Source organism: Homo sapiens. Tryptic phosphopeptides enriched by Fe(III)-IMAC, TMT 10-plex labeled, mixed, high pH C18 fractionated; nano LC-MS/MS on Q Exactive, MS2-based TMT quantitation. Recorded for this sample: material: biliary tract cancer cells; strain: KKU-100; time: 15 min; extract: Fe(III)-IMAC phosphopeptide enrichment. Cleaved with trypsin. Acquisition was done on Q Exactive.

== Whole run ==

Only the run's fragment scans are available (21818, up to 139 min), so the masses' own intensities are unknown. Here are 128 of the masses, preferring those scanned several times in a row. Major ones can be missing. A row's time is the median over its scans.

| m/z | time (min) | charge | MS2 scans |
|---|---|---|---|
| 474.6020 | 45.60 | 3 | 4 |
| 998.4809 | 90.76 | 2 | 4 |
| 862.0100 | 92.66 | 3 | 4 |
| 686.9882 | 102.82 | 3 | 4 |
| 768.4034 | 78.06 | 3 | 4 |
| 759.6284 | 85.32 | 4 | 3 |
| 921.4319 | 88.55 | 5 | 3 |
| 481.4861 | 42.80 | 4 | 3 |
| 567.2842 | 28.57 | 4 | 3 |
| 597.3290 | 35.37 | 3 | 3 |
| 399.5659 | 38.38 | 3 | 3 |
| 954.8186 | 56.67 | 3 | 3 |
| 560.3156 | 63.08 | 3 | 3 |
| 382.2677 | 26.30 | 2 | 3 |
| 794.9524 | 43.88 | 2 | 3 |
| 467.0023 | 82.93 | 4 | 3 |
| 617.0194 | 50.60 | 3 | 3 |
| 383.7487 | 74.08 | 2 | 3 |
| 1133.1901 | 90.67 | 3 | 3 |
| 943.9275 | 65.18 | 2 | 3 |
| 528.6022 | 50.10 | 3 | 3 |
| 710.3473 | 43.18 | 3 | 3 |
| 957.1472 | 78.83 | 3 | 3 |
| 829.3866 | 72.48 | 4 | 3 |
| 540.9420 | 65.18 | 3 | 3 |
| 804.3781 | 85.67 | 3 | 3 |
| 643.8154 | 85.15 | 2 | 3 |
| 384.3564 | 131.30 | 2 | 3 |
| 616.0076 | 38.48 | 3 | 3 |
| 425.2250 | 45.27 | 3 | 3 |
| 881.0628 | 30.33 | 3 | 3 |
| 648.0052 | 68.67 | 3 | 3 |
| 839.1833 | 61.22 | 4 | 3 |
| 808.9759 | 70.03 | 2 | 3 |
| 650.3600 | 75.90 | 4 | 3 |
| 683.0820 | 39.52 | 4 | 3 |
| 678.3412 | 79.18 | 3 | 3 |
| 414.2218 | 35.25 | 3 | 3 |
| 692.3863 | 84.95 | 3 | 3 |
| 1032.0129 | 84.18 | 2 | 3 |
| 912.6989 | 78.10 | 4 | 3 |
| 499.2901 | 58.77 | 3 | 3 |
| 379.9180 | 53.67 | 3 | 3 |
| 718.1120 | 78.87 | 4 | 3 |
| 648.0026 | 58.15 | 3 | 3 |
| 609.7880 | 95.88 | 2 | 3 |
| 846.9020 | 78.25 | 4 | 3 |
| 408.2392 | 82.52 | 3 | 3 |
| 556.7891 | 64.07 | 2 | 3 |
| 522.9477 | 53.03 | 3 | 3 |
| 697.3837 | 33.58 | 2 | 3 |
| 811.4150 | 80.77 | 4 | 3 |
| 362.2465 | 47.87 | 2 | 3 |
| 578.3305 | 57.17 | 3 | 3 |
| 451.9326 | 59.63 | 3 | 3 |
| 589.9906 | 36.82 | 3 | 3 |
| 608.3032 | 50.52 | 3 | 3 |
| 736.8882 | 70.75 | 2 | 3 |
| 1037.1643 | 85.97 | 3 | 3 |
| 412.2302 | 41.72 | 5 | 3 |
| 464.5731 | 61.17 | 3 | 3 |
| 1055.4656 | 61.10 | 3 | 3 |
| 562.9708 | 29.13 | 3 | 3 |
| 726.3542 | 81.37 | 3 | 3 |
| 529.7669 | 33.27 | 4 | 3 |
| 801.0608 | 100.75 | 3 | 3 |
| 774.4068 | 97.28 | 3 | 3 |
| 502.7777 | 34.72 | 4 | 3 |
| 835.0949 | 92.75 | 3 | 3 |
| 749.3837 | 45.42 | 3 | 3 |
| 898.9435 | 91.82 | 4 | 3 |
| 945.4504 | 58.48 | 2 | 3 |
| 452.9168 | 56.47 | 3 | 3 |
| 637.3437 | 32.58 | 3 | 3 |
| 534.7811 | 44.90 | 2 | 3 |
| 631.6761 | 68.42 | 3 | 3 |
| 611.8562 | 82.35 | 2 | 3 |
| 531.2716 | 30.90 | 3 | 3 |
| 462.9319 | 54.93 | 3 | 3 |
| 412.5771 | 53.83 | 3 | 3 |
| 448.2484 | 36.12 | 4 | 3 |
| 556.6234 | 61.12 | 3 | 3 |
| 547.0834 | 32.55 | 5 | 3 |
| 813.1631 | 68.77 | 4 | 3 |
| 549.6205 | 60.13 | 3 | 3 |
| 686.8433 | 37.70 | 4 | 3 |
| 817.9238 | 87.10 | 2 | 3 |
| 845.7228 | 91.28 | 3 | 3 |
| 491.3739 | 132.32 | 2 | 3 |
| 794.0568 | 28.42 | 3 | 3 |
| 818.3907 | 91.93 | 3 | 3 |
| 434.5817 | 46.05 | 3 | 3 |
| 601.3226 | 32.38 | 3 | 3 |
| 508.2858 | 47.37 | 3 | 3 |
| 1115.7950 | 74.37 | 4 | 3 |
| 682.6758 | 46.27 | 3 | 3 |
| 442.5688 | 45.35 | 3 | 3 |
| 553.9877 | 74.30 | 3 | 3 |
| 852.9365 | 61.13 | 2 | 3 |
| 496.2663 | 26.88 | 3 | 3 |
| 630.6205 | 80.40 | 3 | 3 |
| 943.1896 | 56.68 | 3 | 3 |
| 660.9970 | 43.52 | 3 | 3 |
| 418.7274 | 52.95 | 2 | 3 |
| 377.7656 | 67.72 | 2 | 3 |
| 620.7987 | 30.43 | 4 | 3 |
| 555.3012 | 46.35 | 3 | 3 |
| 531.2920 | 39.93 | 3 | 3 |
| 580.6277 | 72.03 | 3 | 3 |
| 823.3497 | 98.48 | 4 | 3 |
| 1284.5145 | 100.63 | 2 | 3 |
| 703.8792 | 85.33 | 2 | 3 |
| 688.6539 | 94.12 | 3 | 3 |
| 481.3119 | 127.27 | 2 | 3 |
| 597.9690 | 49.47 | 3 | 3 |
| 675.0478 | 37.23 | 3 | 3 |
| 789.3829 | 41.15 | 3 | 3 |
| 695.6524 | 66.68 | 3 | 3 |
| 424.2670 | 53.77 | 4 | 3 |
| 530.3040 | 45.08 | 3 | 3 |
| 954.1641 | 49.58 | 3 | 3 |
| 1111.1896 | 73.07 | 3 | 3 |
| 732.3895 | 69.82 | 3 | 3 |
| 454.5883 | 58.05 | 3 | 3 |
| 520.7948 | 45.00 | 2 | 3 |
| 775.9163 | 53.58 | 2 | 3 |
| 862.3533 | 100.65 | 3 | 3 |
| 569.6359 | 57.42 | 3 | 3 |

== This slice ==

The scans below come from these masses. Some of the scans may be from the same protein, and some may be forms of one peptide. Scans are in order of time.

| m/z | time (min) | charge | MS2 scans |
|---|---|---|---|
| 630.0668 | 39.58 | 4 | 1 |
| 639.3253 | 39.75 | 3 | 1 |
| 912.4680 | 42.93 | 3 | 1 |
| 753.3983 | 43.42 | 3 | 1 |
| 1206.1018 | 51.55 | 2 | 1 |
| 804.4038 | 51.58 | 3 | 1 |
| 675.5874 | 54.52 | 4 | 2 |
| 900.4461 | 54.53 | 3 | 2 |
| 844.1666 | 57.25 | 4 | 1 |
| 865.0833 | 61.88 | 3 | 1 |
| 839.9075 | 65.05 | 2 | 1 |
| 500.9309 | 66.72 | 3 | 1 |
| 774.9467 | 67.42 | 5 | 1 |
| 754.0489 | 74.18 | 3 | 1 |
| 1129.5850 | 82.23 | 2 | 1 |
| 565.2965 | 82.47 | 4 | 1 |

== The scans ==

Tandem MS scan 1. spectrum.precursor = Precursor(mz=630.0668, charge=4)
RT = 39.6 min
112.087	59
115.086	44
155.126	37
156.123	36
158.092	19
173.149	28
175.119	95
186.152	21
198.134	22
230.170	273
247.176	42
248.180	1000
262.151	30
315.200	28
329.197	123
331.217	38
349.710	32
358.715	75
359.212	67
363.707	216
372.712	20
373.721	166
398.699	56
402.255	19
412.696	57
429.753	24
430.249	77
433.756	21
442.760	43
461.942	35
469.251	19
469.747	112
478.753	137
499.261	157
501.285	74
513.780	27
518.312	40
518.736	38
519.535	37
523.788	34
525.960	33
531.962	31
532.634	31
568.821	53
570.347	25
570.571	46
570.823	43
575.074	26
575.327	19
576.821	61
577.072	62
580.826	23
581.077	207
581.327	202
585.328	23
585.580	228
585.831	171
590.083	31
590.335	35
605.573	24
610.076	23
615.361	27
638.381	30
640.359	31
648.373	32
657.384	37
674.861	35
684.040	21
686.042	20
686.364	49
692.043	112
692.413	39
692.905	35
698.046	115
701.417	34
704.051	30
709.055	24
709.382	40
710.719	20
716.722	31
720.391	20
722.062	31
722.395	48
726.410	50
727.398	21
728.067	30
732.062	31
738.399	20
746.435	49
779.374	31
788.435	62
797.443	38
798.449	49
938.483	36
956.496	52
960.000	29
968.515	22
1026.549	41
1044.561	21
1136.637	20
Assignment: unidentified

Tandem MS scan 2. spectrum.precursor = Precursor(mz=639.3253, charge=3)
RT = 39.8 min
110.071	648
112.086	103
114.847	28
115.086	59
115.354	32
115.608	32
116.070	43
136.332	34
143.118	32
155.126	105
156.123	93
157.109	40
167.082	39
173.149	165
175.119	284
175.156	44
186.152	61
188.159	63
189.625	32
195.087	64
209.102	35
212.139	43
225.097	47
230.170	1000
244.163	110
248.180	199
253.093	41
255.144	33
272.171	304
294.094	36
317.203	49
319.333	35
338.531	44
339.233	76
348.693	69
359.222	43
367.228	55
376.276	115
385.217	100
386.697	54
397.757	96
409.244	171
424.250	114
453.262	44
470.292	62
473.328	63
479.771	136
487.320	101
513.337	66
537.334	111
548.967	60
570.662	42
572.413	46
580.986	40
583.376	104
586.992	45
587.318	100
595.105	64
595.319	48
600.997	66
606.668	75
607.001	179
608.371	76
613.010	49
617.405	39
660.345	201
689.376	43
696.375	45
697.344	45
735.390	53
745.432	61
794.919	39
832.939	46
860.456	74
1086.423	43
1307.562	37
Assignment: (+229.16)-HGLAHDEMK(+229.16)S(+79.97)PR [very high]
Peaks accounted for: y1 175.12, y2 272.17, b1 367.23, b2 424.25, b3 537.33, b4 608.37, b5 745.43, b6 860.46, y1-H2O 157.11, y2-NH3 255.14, y6-H3PO4^2 479.77, a1 339.23, precursor-H3PO4^3 606.67, H immonium 110.07, R-NH3 immonium 112.09, cleaved tag 230.17

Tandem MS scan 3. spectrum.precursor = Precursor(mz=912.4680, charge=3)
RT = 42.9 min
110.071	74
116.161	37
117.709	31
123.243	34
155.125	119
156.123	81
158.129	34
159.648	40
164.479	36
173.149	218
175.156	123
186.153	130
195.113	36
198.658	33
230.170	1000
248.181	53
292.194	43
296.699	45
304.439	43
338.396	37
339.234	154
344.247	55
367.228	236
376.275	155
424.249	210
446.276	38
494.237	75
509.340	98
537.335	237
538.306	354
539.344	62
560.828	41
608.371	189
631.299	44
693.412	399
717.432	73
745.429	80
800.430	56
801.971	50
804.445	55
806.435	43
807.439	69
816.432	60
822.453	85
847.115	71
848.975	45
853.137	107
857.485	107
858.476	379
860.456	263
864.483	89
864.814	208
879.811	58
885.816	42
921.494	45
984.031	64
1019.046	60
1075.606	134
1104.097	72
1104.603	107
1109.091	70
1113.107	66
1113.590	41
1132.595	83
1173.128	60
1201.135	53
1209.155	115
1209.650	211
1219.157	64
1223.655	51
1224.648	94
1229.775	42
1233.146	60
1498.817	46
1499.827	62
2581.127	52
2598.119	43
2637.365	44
Against scan 2, this peptide measures about 819.43 Da heavier. The peaks in common include that scan's b1, b2, b3, b4, b5 and b6.
Assignment: (+229.16)-HGLAHDEM(+15.99)K(+229.16)S(+79.97)PREPGYK(+229.16) [very high]
Peaks accounted for: y1 376.28, y4 693.41, y5 822.45, y7 1075.61, y7^2 538.31, y9^2 800.43, b1 367.23, b2 424.25, b3 537.34, b4 608.37, b5 745.43, b6 860.46, y5-H2O 804.45, a1 339.23, a3 509.34, a5 717.43, precursor-H3PO4^3 879.81, H immonium 110.07, cleaved tag 230.17

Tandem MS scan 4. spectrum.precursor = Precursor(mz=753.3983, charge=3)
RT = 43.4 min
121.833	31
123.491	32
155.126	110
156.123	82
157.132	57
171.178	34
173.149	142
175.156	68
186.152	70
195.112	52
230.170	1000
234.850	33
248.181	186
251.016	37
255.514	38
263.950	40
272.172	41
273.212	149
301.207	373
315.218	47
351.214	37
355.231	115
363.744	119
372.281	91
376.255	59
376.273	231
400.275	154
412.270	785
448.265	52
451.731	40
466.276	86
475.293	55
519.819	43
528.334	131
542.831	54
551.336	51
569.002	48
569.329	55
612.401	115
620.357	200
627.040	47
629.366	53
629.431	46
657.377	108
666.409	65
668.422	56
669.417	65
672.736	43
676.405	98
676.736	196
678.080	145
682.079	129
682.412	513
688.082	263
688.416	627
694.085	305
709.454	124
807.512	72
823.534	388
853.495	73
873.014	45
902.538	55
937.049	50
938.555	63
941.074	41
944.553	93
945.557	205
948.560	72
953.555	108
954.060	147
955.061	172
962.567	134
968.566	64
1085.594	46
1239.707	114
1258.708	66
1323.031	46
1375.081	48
Assignment: (+229.16)-AVQEK(+229.16)SS(+79.97)S(+79.97)PPPRK(+229.16) [moderate] / (+229.16)-AVQEK(+229.16)S(+79.97)SS(+79.97)PPPRK(+229.16) [very low]
Same sequence; the site is what is uncertain.
Peaks accounted for under the best match: y1 376.27, y3 629.43, y3^2 315.22, y4^2 363.74, y5 823.53, y5^2 412.27, b1 301.21, b2 400.28, b3 528.33, b4 657.38, b6^2 551.34, y3-NH3 612.40, y4-NH3 709.45, y4-NH3^2 355.23, a1 273.21, a2 372.28, internal PPR 351.21, internal PPPR 448.27, cleaved tag 230.17

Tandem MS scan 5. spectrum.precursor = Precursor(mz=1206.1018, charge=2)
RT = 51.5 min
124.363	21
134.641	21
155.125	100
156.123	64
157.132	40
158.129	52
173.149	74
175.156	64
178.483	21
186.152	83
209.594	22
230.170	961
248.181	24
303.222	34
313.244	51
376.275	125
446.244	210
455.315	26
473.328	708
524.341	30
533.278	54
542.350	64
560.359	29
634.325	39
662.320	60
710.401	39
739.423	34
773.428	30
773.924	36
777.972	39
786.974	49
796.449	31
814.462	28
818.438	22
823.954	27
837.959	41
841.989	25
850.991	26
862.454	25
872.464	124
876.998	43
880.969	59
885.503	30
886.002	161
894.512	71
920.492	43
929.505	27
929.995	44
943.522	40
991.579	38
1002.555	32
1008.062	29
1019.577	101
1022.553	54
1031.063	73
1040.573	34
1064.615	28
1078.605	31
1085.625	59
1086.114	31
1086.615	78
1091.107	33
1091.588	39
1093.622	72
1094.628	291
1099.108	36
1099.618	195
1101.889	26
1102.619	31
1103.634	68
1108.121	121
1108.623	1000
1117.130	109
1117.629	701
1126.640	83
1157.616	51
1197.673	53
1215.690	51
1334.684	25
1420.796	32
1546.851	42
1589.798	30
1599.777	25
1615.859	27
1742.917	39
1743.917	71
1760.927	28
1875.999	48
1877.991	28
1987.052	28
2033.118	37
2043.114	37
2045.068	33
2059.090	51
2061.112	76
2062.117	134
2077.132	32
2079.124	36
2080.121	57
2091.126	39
Assignment: (+229.16)-TDSEK(+229.16)PFRGS(+79.97)QS(+79.97)PK(+229.16) [very high]
Peaks accounted for: y1 376.28, y2 473.33, b2 446.24, b3 533.28, b4 662.32, b5 1019.58, b8^2 710.40, y2-H2O 455.32, y3-H3PO4 542.35, b5-NH3 1002.56, b10-H3PO4^2 773.43, a1 303.22, a4 634.33, a5 991.58, cleaved tag 230.17, b10-H3PO4^2 13C 773.92

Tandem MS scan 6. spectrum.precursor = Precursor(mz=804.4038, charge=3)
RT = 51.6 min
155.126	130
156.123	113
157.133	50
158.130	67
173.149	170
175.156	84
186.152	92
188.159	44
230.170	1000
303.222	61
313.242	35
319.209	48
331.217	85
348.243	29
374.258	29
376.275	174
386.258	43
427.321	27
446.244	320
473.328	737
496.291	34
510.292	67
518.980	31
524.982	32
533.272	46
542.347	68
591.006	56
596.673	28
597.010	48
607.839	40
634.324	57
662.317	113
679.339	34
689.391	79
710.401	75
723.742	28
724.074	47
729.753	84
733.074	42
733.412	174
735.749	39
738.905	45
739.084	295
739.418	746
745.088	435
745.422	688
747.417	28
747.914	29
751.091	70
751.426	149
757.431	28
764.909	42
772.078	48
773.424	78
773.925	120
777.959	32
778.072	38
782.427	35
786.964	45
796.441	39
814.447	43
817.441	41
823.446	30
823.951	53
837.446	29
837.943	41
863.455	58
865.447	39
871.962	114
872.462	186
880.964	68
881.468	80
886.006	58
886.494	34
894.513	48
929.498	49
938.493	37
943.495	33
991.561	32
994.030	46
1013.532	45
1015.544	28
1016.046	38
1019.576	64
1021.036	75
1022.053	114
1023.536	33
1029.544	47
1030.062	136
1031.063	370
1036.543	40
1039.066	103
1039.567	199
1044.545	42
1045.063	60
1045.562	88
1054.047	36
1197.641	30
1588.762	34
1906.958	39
The same neutral mass as scan 5, in a different charge state and at about the same time. Shared peaks include scan 5's b2, b3, b4, b5, b8^2, y1 and y2.
Assignment: (+229.16)-TDSEK(+229.16)PFRGS(+79.97)QS(+79.97)PK(+229.16) [very high]
Peaks accounted for: y1 376.28, y2 473.33, b1 331.22, b2 446.24, b3 533.27, b4 662.32, b5 1019.58, b5^2 510.29, b8^2 710.40, b9^2 738.91, y3-H3PO4 542.35, b10-H3PO4^2 773.42, b11-H3PO4^2 837.45, a1 303.22, a4 634.32, cleaved tag 230.17, b10-H3PO4^2 13C 773.93, b11-H3PO4^2 13C 837.94

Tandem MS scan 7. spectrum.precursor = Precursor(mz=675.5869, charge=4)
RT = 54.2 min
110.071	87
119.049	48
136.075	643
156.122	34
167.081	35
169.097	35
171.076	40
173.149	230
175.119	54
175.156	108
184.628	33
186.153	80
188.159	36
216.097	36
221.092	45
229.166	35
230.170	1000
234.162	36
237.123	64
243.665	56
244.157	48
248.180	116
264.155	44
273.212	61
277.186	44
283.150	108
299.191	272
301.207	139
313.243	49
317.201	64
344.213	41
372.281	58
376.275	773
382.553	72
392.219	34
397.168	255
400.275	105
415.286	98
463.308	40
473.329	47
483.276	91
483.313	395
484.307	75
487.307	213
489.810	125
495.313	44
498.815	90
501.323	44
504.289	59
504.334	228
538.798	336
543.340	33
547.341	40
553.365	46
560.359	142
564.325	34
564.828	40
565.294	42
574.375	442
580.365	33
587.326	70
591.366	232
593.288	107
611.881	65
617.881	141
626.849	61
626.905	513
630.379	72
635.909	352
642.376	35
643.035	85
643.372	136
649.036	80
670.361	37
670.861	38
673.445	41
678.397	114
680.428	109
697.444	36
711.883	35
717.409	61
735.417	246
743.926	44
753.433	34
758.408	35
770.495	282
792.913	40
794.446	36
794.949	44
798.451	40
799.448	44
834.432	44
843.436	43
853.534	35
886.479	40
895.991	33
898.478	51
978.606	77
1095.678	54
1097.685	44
Assignment: (+229.16)-S(+79.97)PVGK(+229.16)S(+79.97)PPSTGSTYGSSQK(+229.16) [high]
Peaks accounted for: y1 376.28, y2 504.33, y3 591.37, y4 678.40, y5 735.42, y6 898.48, b1 397.17, b3 593.29, b5^2 504.29, y2-NH3 487.31, y2-NH3^2 244.16, y5-H2O 717.41, b3-H3PO4 495.31, b6-H3PO4^2 538.80, b7-H3PO4^2 587.33, a3 565.29, Y immonium 136.08, cleaved tag 230.17

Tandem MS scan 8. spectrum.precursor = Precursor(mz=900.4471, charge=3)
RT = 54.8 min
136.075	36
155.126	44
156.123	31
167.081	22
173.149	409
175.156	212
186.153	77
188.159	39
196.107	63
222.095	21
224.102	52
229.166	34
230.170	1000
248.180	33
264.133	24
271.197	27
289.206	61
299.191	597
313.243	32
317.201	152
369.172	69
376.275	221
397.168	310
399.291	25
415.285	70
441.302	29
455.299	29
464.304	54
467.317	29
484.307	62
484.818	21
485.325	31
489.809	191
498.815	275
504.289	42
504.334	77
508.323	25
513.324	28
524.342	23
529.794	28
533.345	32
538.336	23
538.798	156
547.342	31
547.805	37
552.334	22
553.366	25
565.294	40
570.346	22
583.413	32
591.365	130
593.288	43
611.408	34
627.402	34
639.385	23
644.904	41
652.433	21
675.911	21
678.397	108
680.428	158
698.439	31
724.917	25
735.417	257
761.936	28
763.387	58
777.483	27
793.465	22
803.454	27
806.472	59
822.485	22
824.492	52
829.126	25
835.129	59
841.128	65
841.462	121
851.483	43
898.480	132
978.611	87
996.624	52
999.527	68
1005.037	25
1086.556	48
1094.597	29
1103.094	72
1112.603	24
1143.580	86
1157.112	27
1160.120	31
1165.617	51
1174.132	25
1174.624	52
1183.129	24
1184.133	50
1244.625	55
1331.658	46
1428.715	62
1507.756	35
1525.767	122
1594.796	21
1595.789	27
The same neutral mass as scan 7, at another charge. The peaks in common include scan 7's b3, b5^2, y1, y2, y3, y4, y5 and y6.
Assignment: (+229.16)-S(+79.97)PVGK(+229.16)S(+79.97)PPSTGSTYGSSQK(+229.16) [moderate] / (+229.16)-S(+79.97)PVGK(+229.16)SPPS(+79.97)TGSTYGSSQK(+229.16) [very low] / (+229.16)-S(+79.97)PVGK(+229.16)SPPST(+79.97)GSTYGSSQK(+229.16) [very low]
Same sequence; the site is what is uncertain.
Peaks accounted for under the best match: y1 376.28, y2 504.33, y3 591.37, y4 678.40, y5 735.42, y6 898.48, y7 999.53, y8 1086.56, y9 1143.58, y10 1244.63, y11 1331.66, y12 1428.72, y13 1525.77, y13^2 763.39, b1 397.17, b3 593.29, b5^2 504.29, y13-H2O 1507.76, y14-H3PO4 1594.80, y16-H3PO4^2 1005.04, y18-H3PO4^2 1103.09, b4-H3PO4 552.33, b5-H3PO4^2 455.30, b6-H3PO4^2 538.80, a1 369.17, a3 565.29, internal PVGK(+229.16) 611.41, Y immonium 136.08, cleaved tag 230.17, y14-H3PO4 13C 1595.79

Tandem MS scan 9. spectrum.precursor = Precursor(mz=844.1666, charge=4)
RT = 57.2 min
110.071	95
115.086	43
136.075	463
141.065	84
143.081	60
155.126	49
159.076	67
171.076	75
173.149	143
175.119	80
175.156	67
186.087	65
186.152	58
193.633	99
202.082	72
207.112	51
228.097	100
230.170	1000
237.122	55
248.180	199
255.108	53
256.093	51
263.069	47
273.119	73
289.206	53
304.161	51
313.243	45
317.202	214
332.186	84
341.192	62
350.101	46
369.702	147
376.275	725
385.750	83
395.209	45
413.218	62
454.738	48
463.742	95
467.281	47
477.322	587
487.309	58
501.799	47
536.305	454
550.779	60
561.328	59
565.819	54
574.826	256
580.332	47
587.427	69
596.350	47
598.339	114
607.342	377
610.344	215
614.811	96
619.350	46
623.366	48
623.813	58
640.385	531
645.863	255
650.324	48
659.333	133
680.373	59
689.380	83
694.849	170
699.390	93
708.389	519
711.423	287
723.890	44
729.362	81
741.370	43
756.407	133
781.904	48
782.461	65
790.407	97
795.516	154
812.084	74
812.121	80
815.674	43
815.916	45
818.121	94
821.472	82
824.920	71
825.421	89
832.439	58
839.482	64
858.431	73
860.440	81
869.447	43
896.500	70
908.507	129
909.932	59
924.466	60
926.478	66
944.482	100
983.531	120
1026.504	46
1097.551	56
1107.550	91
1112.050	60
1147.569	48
Assignment: (+229.16)-SPPSTGS(+79.97)TYGSSQK(+229.16)EESAASGGAAYTK(+229.16) [very low] / (+229.16)-SPPSTGSTYGSSQK(+229.16)EES(+79.97)AASGGAAYTK(+229.16) [very low] / (+229.16)-SPPSTGSTYGS(+79.97)SQK(+229.16)EESAASGGAAYTK(+229.16) [very low] / (+229.16)-SPPSTGSTYGSS(+79.97)QK(+229.16)EESAASGGAAYTK(+229.16) [very low]
Same sequence; the site is what is uncertain.
Peaks accounted for under the best match: y1 376.28, y2 477.32, y3 640.39, y4 711.42, y5 782.46, y6 839.48, y7 896.50, y8 983.53, b1 317.20, b4 598.34, b5 699.39, b6 756.41, y6-H2O 821.47, b4-H2O 580.33, b7-H3PO4 825.42, b8-H3PO4 926.48, a1 289.21, internal GGA 186.09, internal SGG 202.08, internal ASGG 273.12, Y immonium 136.08, cleaved tag 230.17

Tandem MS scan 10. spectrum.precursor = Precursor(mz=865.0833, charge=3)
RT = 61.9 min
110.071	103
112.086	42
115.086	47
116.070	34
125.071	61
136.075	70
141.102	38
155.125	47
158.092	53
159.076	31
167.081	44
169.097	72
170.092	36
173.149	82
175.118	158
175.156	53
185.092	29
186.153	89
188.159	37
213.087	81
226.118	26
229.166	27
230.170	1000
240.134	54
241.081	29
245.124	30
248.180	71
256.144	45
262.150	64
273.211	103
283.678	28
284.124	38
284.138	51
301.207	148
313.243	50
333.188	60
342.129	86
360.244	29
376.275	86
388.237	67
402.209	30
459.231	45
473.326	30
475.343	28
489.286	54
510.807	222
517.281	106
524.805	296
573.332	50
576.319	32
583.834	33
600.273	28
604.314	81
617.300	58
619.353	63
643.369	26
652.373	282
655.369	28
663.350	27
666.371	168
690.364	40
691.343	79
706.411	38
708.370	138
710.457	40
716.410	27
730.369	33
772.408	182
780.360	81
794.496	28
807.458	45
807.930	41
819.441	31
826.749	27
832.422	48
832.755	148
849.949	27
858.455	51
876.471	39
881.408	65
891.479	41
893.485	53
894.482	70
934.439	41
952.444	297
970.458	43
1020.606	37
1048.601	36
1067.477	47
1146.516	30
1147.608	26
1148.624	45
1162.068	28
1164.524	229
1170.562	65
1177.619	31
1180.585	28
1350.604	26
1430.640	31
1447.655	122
Assignment: (+229.16)-ASESSK(+229.16)PWPDATYGTGS(+79.97)ASR [high]
Peaks accounted for: y1 175.12, y2 262.15, y3 333.19, b1 301.21, b2 388.24, b3 517.28, b4 604.31, b5 691.34, b6 1048.60, b6^2 524.81, b7^2 573.33, b8^2 666.37, b10^2 772.41, b11^2 807.93, b12^2 858.46, y1-NH3 158.09, y2-NH3 245.12, y4-H3PO4 402.21, y5-H3PO4 459.23, y7-H3PO4 617.30, y8-H3PO4 780.36, y9-H3PO4 881.41, y10-H3PO4 952.44, y11-H3PO4 1067.48, y12-H3PO4 1164.52, y13-H3PO4 1350.60, y14-H3PO4 1447.66, b12-NH3^2 849.95, a1 273.21, a2 360.24, a3 489.29, a4 576.32, a5 663.35, a6 1020.61, precursor-H3PO4^3 832.42, internal PDA 284.12, R-NH3 immonium 112.09, Y immonium 136.08, cleaved tag 230.17

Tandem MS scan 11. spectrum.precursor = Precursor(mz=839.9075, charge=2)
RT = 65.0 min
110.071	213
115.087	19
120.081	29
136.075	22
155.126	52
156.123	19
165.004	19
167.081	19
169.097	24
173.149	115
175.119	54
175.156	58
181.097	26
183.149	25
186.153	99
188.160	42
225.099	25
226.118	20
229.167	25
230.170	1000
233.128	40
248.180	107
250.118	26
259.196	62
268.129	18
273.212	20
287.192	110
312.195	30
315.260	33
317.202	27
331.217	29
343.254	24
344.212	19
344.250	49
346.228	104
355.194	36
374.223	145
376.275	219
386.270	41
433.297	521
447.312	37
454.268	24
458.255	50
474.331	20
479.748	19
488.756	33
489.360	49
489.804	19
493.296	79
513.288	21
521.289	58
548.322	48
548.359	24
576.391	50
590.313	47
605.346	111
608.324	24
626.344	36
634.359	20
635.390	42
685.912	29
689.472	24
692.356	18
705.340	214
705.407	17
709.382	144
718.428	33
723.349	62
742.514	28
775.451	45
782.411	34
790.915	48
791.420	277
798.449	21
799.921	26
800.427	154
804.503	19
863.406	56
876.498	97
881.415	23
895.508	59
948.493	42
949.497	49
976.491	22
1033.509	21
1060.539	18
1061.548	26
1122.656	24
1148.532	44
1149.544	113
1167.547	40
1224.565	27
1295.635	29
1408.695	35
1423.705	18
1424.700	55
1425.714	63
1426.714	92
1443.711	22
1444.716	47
Assignment: (+229.16)-GSFSDT(+79.97)GLGDGK(+229.16) [moderate] / (+229.16)-GSFS(+79.97)DTGLGDGK(+229.16) [very low]
Same sequence; the site is what is uncertain.
Peaks accounted for under the best match: y1 376.28, y2 433.30, y3 548.32, y4 605.35, y5 718.43, y6 775.45, b1 287.19, b2 374.22, b3 521.29, b4 608.32, b5 723.35, y9-H3PO4 1060.54, b4-H2O 590.31, b5-H2O 705.34, b7-H3PO4 863.41, b8-H3PO4 976.49, b9-H3PO4 1033.51, b10-H3PO4 1148.53, a1 259.20, a2 346.23, a3 493.30, precursor-H3PO4^2 790.92, F immonium 120.08, cleaved tag 230.17

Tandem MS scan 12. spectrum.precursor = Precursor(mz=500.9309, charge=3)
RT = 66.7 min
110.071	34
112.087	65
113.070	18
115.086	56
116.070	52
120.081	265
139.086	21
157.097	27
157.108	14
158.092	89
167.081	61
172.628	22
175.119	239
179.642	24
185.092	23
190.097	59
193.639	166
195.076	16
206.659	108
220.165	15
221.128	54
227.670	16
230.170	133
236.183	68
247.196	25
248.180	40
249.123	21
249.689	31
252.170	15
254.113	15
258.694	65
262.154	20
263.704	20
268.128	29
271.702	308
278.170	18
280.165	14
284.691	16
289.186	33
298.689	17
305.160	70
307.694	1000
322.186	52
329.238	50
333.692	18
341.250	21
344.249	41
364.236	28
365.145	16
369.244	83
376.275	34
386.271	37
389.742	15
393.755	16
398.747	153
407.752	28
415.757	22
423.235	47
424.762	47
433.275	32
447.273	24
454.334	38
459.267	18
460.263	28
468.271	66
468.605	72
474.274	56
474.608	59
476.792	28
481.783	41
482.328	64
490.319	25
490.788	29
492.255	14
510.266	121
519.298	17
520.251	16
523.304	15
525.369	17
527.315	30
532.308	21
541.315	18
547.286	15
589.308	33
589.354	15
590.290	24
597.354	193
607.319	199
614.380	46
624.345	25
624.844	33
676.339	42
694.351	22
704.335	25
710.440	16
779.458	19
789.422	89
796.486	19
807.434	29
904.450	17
Assignment: (+229.16)-RIDIS(+79.97)PSTFR [very high]
Peaks accounted for: y1 175.12, y2 322.19, y3 423.24, y4 510.27, y5 607.32, b1 386.27, b1^2 193.64, b3 614.38, b3^2 307.69, b4^2 364.24, y1-H2O 157.11, y1-NH3 158.09, y2-NH3 305.16, y4-H2O 492.26, y5-H2O 589.31, y5-NH3 590.29, y6-H3PO4 676.34, y7-H3PO4 789.42, y8-H3PO4 904.45, b2-NH3 482.33, b3-NH3 597.35, b3-H2O^2 298.69, b4-NH3 710.44, b5-H3PO4 796.49, b5-H3PO4^2 398.75, b6-H3PO4^2 447.27, b7-H3PO4^2 490.79, b8-H3PO4^2 541.32, precursor-H3PO4^3 468.27, internal PS-CO 157.10, internal PS-H2O 167.08, internal PS 185.09, internal TF-CO 221.13, internal TF 249.12, R-NH3 immonium 112.09, F immonium 120.08, cleaved tag 230.17, precursor-H3PO4^3 13C 468.61

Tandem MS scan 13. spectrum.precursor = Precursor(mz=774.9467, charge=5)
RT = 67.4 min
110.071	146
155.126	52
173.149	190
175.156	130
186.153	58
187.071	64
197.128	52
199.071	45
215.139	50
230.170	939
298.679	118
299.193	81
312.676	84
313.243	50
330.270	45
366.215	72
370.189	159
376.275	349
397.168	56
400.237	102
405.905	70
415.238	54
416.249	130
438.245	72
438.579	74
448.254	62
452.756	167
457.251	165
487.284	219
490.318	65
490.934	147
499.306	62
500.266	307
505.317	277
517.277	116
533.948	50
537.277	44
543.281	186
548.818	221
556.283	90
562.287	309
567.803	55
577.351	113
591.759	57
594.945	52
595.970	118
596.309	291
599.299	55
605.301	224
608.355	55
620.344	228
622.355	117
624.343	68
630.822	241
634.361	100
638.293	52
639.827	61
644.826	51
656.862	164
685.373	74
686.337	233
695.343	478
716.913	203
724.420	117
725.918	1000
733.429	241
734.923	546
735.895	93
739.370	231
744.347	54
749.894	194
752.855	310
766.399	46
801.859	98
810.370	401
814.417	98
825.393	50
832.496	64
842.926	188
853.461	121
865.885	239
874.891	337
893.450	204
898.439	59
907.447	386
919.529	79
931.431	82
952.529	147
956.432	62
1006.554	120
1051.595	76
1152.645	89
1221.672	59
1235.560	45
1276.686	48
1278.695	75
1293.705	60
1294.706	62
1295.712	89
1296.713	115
Assignment: (+229.16)-WAHDK(+229.16)FS(+79.97)GEEGEIEDDES(+79.97)GTENREEK(+229.16) [high]
Peaks accounted for: y1 376.28, y2 505.32, y3 634.36, y5^2 452.76, y6^2 517.28, y7^2 567.80, y8^2 596.31, b1 416.25, b2 487.28, b3 624.34, b3^2 312.68, b4 739.37, b4^2 370.19, b5^2 548.82, b5^3 366.22, b6^2 622.36, b6^3 415.24, b11^3 594.95, b12^2 956.43, y9-H3PO4^2 630.82, y10-H3PO4^2 695.34, y11-H3PO4^2 752.86, y12-H3PO4^2 810.37, y13-H3PO4^2 874.89, y14-H3PO4^2 931.43, b7-H3PO4^2 656.86, b8-H3PO4^2 685.37, b9-H3PO4^2 749.89, b10-H3PO4^2 814.42, b11-H3PO4^2 842.93, b12-H3PO4^2 907.45, internal GE 187.07, H immonium 110.07, cleaved tag 230.17

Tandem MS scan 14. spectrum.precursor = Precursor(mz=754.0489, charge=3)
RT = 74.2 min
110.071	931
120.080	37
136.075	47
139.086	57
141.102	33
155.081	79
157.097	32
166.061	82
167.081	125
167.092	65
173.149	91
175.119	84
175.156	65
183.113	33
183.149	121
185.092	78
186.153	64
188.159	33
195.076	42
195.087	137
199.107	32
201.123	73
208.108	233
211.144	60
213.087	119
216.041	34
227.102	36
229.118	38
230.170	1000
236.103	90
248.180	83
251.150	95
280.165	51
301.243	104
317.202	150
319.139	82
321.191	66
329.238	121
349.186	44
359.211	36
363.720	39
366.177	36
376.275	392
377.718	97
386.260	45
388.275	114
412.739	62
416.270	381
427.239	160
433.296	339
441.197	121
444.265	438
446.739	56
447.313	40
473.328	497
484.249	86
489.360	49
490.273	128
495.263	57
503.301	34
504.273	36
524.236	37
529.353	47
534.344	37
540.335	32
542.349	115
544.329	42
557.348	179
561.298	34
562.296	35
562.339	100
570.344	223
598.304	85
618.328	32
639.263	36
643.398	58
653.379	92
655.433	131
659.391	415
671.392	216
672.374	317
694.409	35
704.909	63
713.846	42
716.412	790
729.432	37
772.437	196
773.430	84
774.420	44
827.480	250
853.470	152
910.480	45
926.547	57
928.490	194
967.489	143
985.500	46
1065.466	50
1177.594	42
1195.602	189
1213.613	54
Assignment: (+229.16)-SVPGTTSS(+79.97)PLVGDIS(+79.97)PK(+229.16) [moderate] / (+229.16)-SVPGTTS(+79.97)SPLVGDIS(+79.97)PK(+229.16) [very low]
Same sequence; the site is what is uncertain.
Peaks accounted for under the best match: y1 376.28, y2 473.33, b1 317.20, b2 416.27, b4 570.34, b5 671.39, b6 772.44, y3-H3PO4 542.35, y4-H3PO4 655.43, y6-H3PO4 827.48, y7-H3PO4 926.55, b5-H2O 653.38, b8-H3PO4 928.49, a2 388.28, a5 643.40, cleaved tag 230.17
Probably mixed in: (+229.16)-VDIDT(+79.97)PDIDIHGPEGK(+229.16) (3+, m/z 753.72): y2 433.30, b2 444.27, b3 557.35, y3 562.34, y4 659.39, b4 672.37, y5 716.41, y6 853.47, b7 1065.47

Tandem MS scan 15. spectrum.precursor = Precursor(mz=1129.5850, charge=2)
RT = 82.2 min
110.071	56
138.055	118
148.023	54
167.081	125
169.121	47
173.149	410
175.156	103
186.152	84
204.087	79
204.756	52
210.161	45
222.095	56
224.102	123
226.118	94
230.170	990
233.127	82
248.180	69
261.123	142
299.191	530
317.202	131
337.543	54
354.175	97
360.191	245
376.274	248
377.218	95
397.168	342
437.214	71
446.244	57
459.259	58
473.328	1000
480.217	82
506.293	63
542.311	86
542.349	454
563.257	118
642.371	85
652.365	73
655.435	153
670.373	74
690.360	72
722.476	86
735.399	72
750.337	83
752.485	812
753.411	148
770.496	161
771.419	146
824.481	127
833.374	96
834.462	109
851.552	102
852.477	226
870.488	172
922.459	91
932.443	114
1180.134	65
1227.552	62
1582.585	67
Assignment: (+229.16)-SPQQTVPY(+79.97)VVPLS(+79.97)PK(+229.16) [moderate] / (+229.16)-S(+79.97)PQQTVPYVVPLS(+79.97)PK(+229.16) [very low]
Same sequence; the site is what is uncertain.
Peaks accounted for under the best match: y1 376.27, y2 473.33, y4 753.41, b1 317.20, b3 542.31, b4 670.37, b5 771.42, b6 870.49, y3-H3PO4 542.35, y4-H3PO4 655.44, y4-H2O 735.40, y5-H3PO4 752.49, y6-H3PO4 851.55, b4-H2O 652.37, b6-H2O 852.48, internal PQ 226.12, internal PQQ 354.18, cleaved tag 230.17

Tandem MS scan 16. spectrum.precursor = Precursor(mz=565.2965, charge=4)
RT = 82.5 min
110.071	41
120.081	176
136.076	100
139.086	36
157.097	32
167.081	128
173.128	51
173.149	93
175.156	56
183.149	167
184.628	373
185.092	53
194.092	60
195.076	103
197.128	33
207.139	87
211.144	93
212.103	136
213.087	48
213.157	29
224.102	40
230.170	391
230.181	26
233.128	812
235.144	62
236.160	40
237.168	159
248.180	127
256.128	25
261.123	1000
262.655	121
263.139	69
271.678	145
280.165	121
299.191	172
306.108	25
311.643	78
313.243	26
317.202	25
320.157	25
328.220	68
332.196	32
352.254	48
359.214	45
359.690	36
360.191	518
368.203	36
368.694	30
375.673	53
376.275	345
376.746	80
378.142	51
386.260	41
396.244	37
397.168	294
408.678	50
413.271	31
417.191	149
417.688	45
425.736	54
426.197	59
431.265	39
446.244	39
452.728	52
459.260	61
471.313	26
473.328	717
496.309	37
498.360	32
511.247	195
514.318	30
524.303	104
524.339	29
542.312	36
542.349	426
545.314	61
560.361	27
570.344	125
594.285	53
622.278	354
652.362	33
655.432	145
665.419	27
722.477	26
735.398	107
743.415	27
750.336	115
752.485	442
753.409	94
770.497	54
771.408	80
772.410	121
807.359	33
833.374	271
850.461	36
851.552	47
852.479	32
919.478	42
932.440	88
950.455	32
Assignment: (+229.16)-S(+79.97)PQQTVPYVVPLS(+79.97)PK(+229.16) [very high]
Peaks accounted for: y1 376.28, y2 473.33, y2^2 237.17, y4 753.41, y5 850.46, y5^2 425.74, b1 397.17, b3 622.28, b4 750.34, b6 950.46, y3-H3PO4 542.35, y3-H3PO4^2 271.68, y4-H3PO4 655.43, y4-H2O 735.40, y4-H3PO4^2 328.22, y4-H2O^2 368.20, y4-NH3^2 368.69, y5-H3PO4 752.49, y5-H3PO4^2 376.75, y6-H3PO4 851.55, b2-H3PO4 396.24, b3-H3PO4 524.30, b4-H3PO4 652.36, b5-H2O 833.37, b6-H3PO4 852.48, b6-H2O 932.44, a3 594.29, internal VPY 360.19, internal PLS(+79.97) 378.14, internal VPYV 459.26, Y immonium 136.08, cleaved tag 230.17

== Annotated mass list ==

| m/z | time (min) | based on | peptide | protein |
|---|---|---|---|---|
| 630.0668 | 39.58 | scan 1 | not assigned | - |
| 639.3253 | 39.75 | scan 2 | (+229.16)-HGLAHDEMK(+229.16)S(+79.97)PR | THRAP3 |
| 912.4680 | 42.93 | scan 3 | (+229.16)-HGLAHDEM(+15.99)K(+229.16)S(+79.97)PREPGYK(+229.16) | THRAP3 |
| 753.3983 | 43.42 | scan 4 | (+229.16)-AVQEK(+229.16)SS(+79.97)S(+79.97)PPPRK(+229.16) (site uncertain) | THRAP3 |
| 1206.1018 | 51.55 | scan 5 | (+229.16)-TDSEK(+229.16)PFRGS(+79.97)QS(+79.97)PK(+229.16) | THRAP3 |
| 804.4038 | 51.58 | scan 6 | (+229.16)-TDSEK(+229.16)PFRGS(+79.97)QS(+79.97)PK(+229.16) | THRAP3 |
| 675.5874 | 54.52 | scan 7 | (+229.16)-S(+79.97)PVGK(+229.16)S(+79.97)PPSTGSTYGSSQK(+229.16) | THRAP3 |
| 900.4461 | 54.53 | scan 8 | (+229.16)-S(+79.97)PVGK(+229.16)S(+79.97)PPSTGSTYGSSQK(+229.16) (site uncertain) | THRAP3 |
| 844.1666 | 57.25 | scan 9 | (+229.16)-SPPSTGS(+79.97)TYGSSQK(+229.16)EESAASGGAAYTK(+229.16) (only a guess) | THRAP3, if the peptide is right |
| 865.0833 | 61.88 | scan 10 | (+229.16)-ASESSK(+229.16)PWPDATYGTGS(+79.97)ASR | THRAP3 |
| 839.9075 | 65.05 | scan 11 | (+229.16)-GSFSDT(+79.97)GLGDGK(+229.16) (site uncertain) | THRAP3 |
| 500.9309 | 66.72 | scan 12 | (+229.16)-RIDIS(+79.97)PSTFR | THRAP3 |
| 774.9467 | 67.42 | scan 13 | (+229.16)-WAHDK(+229.16)FS(+79.97)GEEGEIEDDES(+79.97)GTENREEK(+229.16) | THRAP3 |
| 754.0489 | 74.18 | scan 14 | (+229.16)-SVPGTTSS(+79.97)PLVGDIS(+79.97)PK(+229.16) (site uncertain) | SCML2 |
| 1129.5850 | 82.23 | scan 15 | (+229.16)-SPQQTVPY(+79.97)VVPLS(+79.97)PK(+229.16) (site uncertain) | SCML2 |
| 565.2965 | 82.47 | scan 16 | (+229.16)-S(+79.97)PQQTVPYVVPLS(+79.97)PK(+229.16) | SCML2 |

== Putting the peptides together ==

- Scans 2, 3, 4, 5, 6, 7, 8, 10, 11, 12 and 13: 9 peptides of Thyroid hormone receptor-associated protein 3 (THRAP3, Q9Y2W1). These scans cover residues 216-235, 315-333, 376-387, 397-410, 528-540, 678-687, 689-705 and 922-947 of its 955 residues. Scan 9 may belong here too.
- Scans 14, 15 and 16: 2 peptides of Sex comb on midleg-like protein 2 (SCML2, Q9UQR0). These scans cover residues 499-513 and 576-592 of its 700 residues.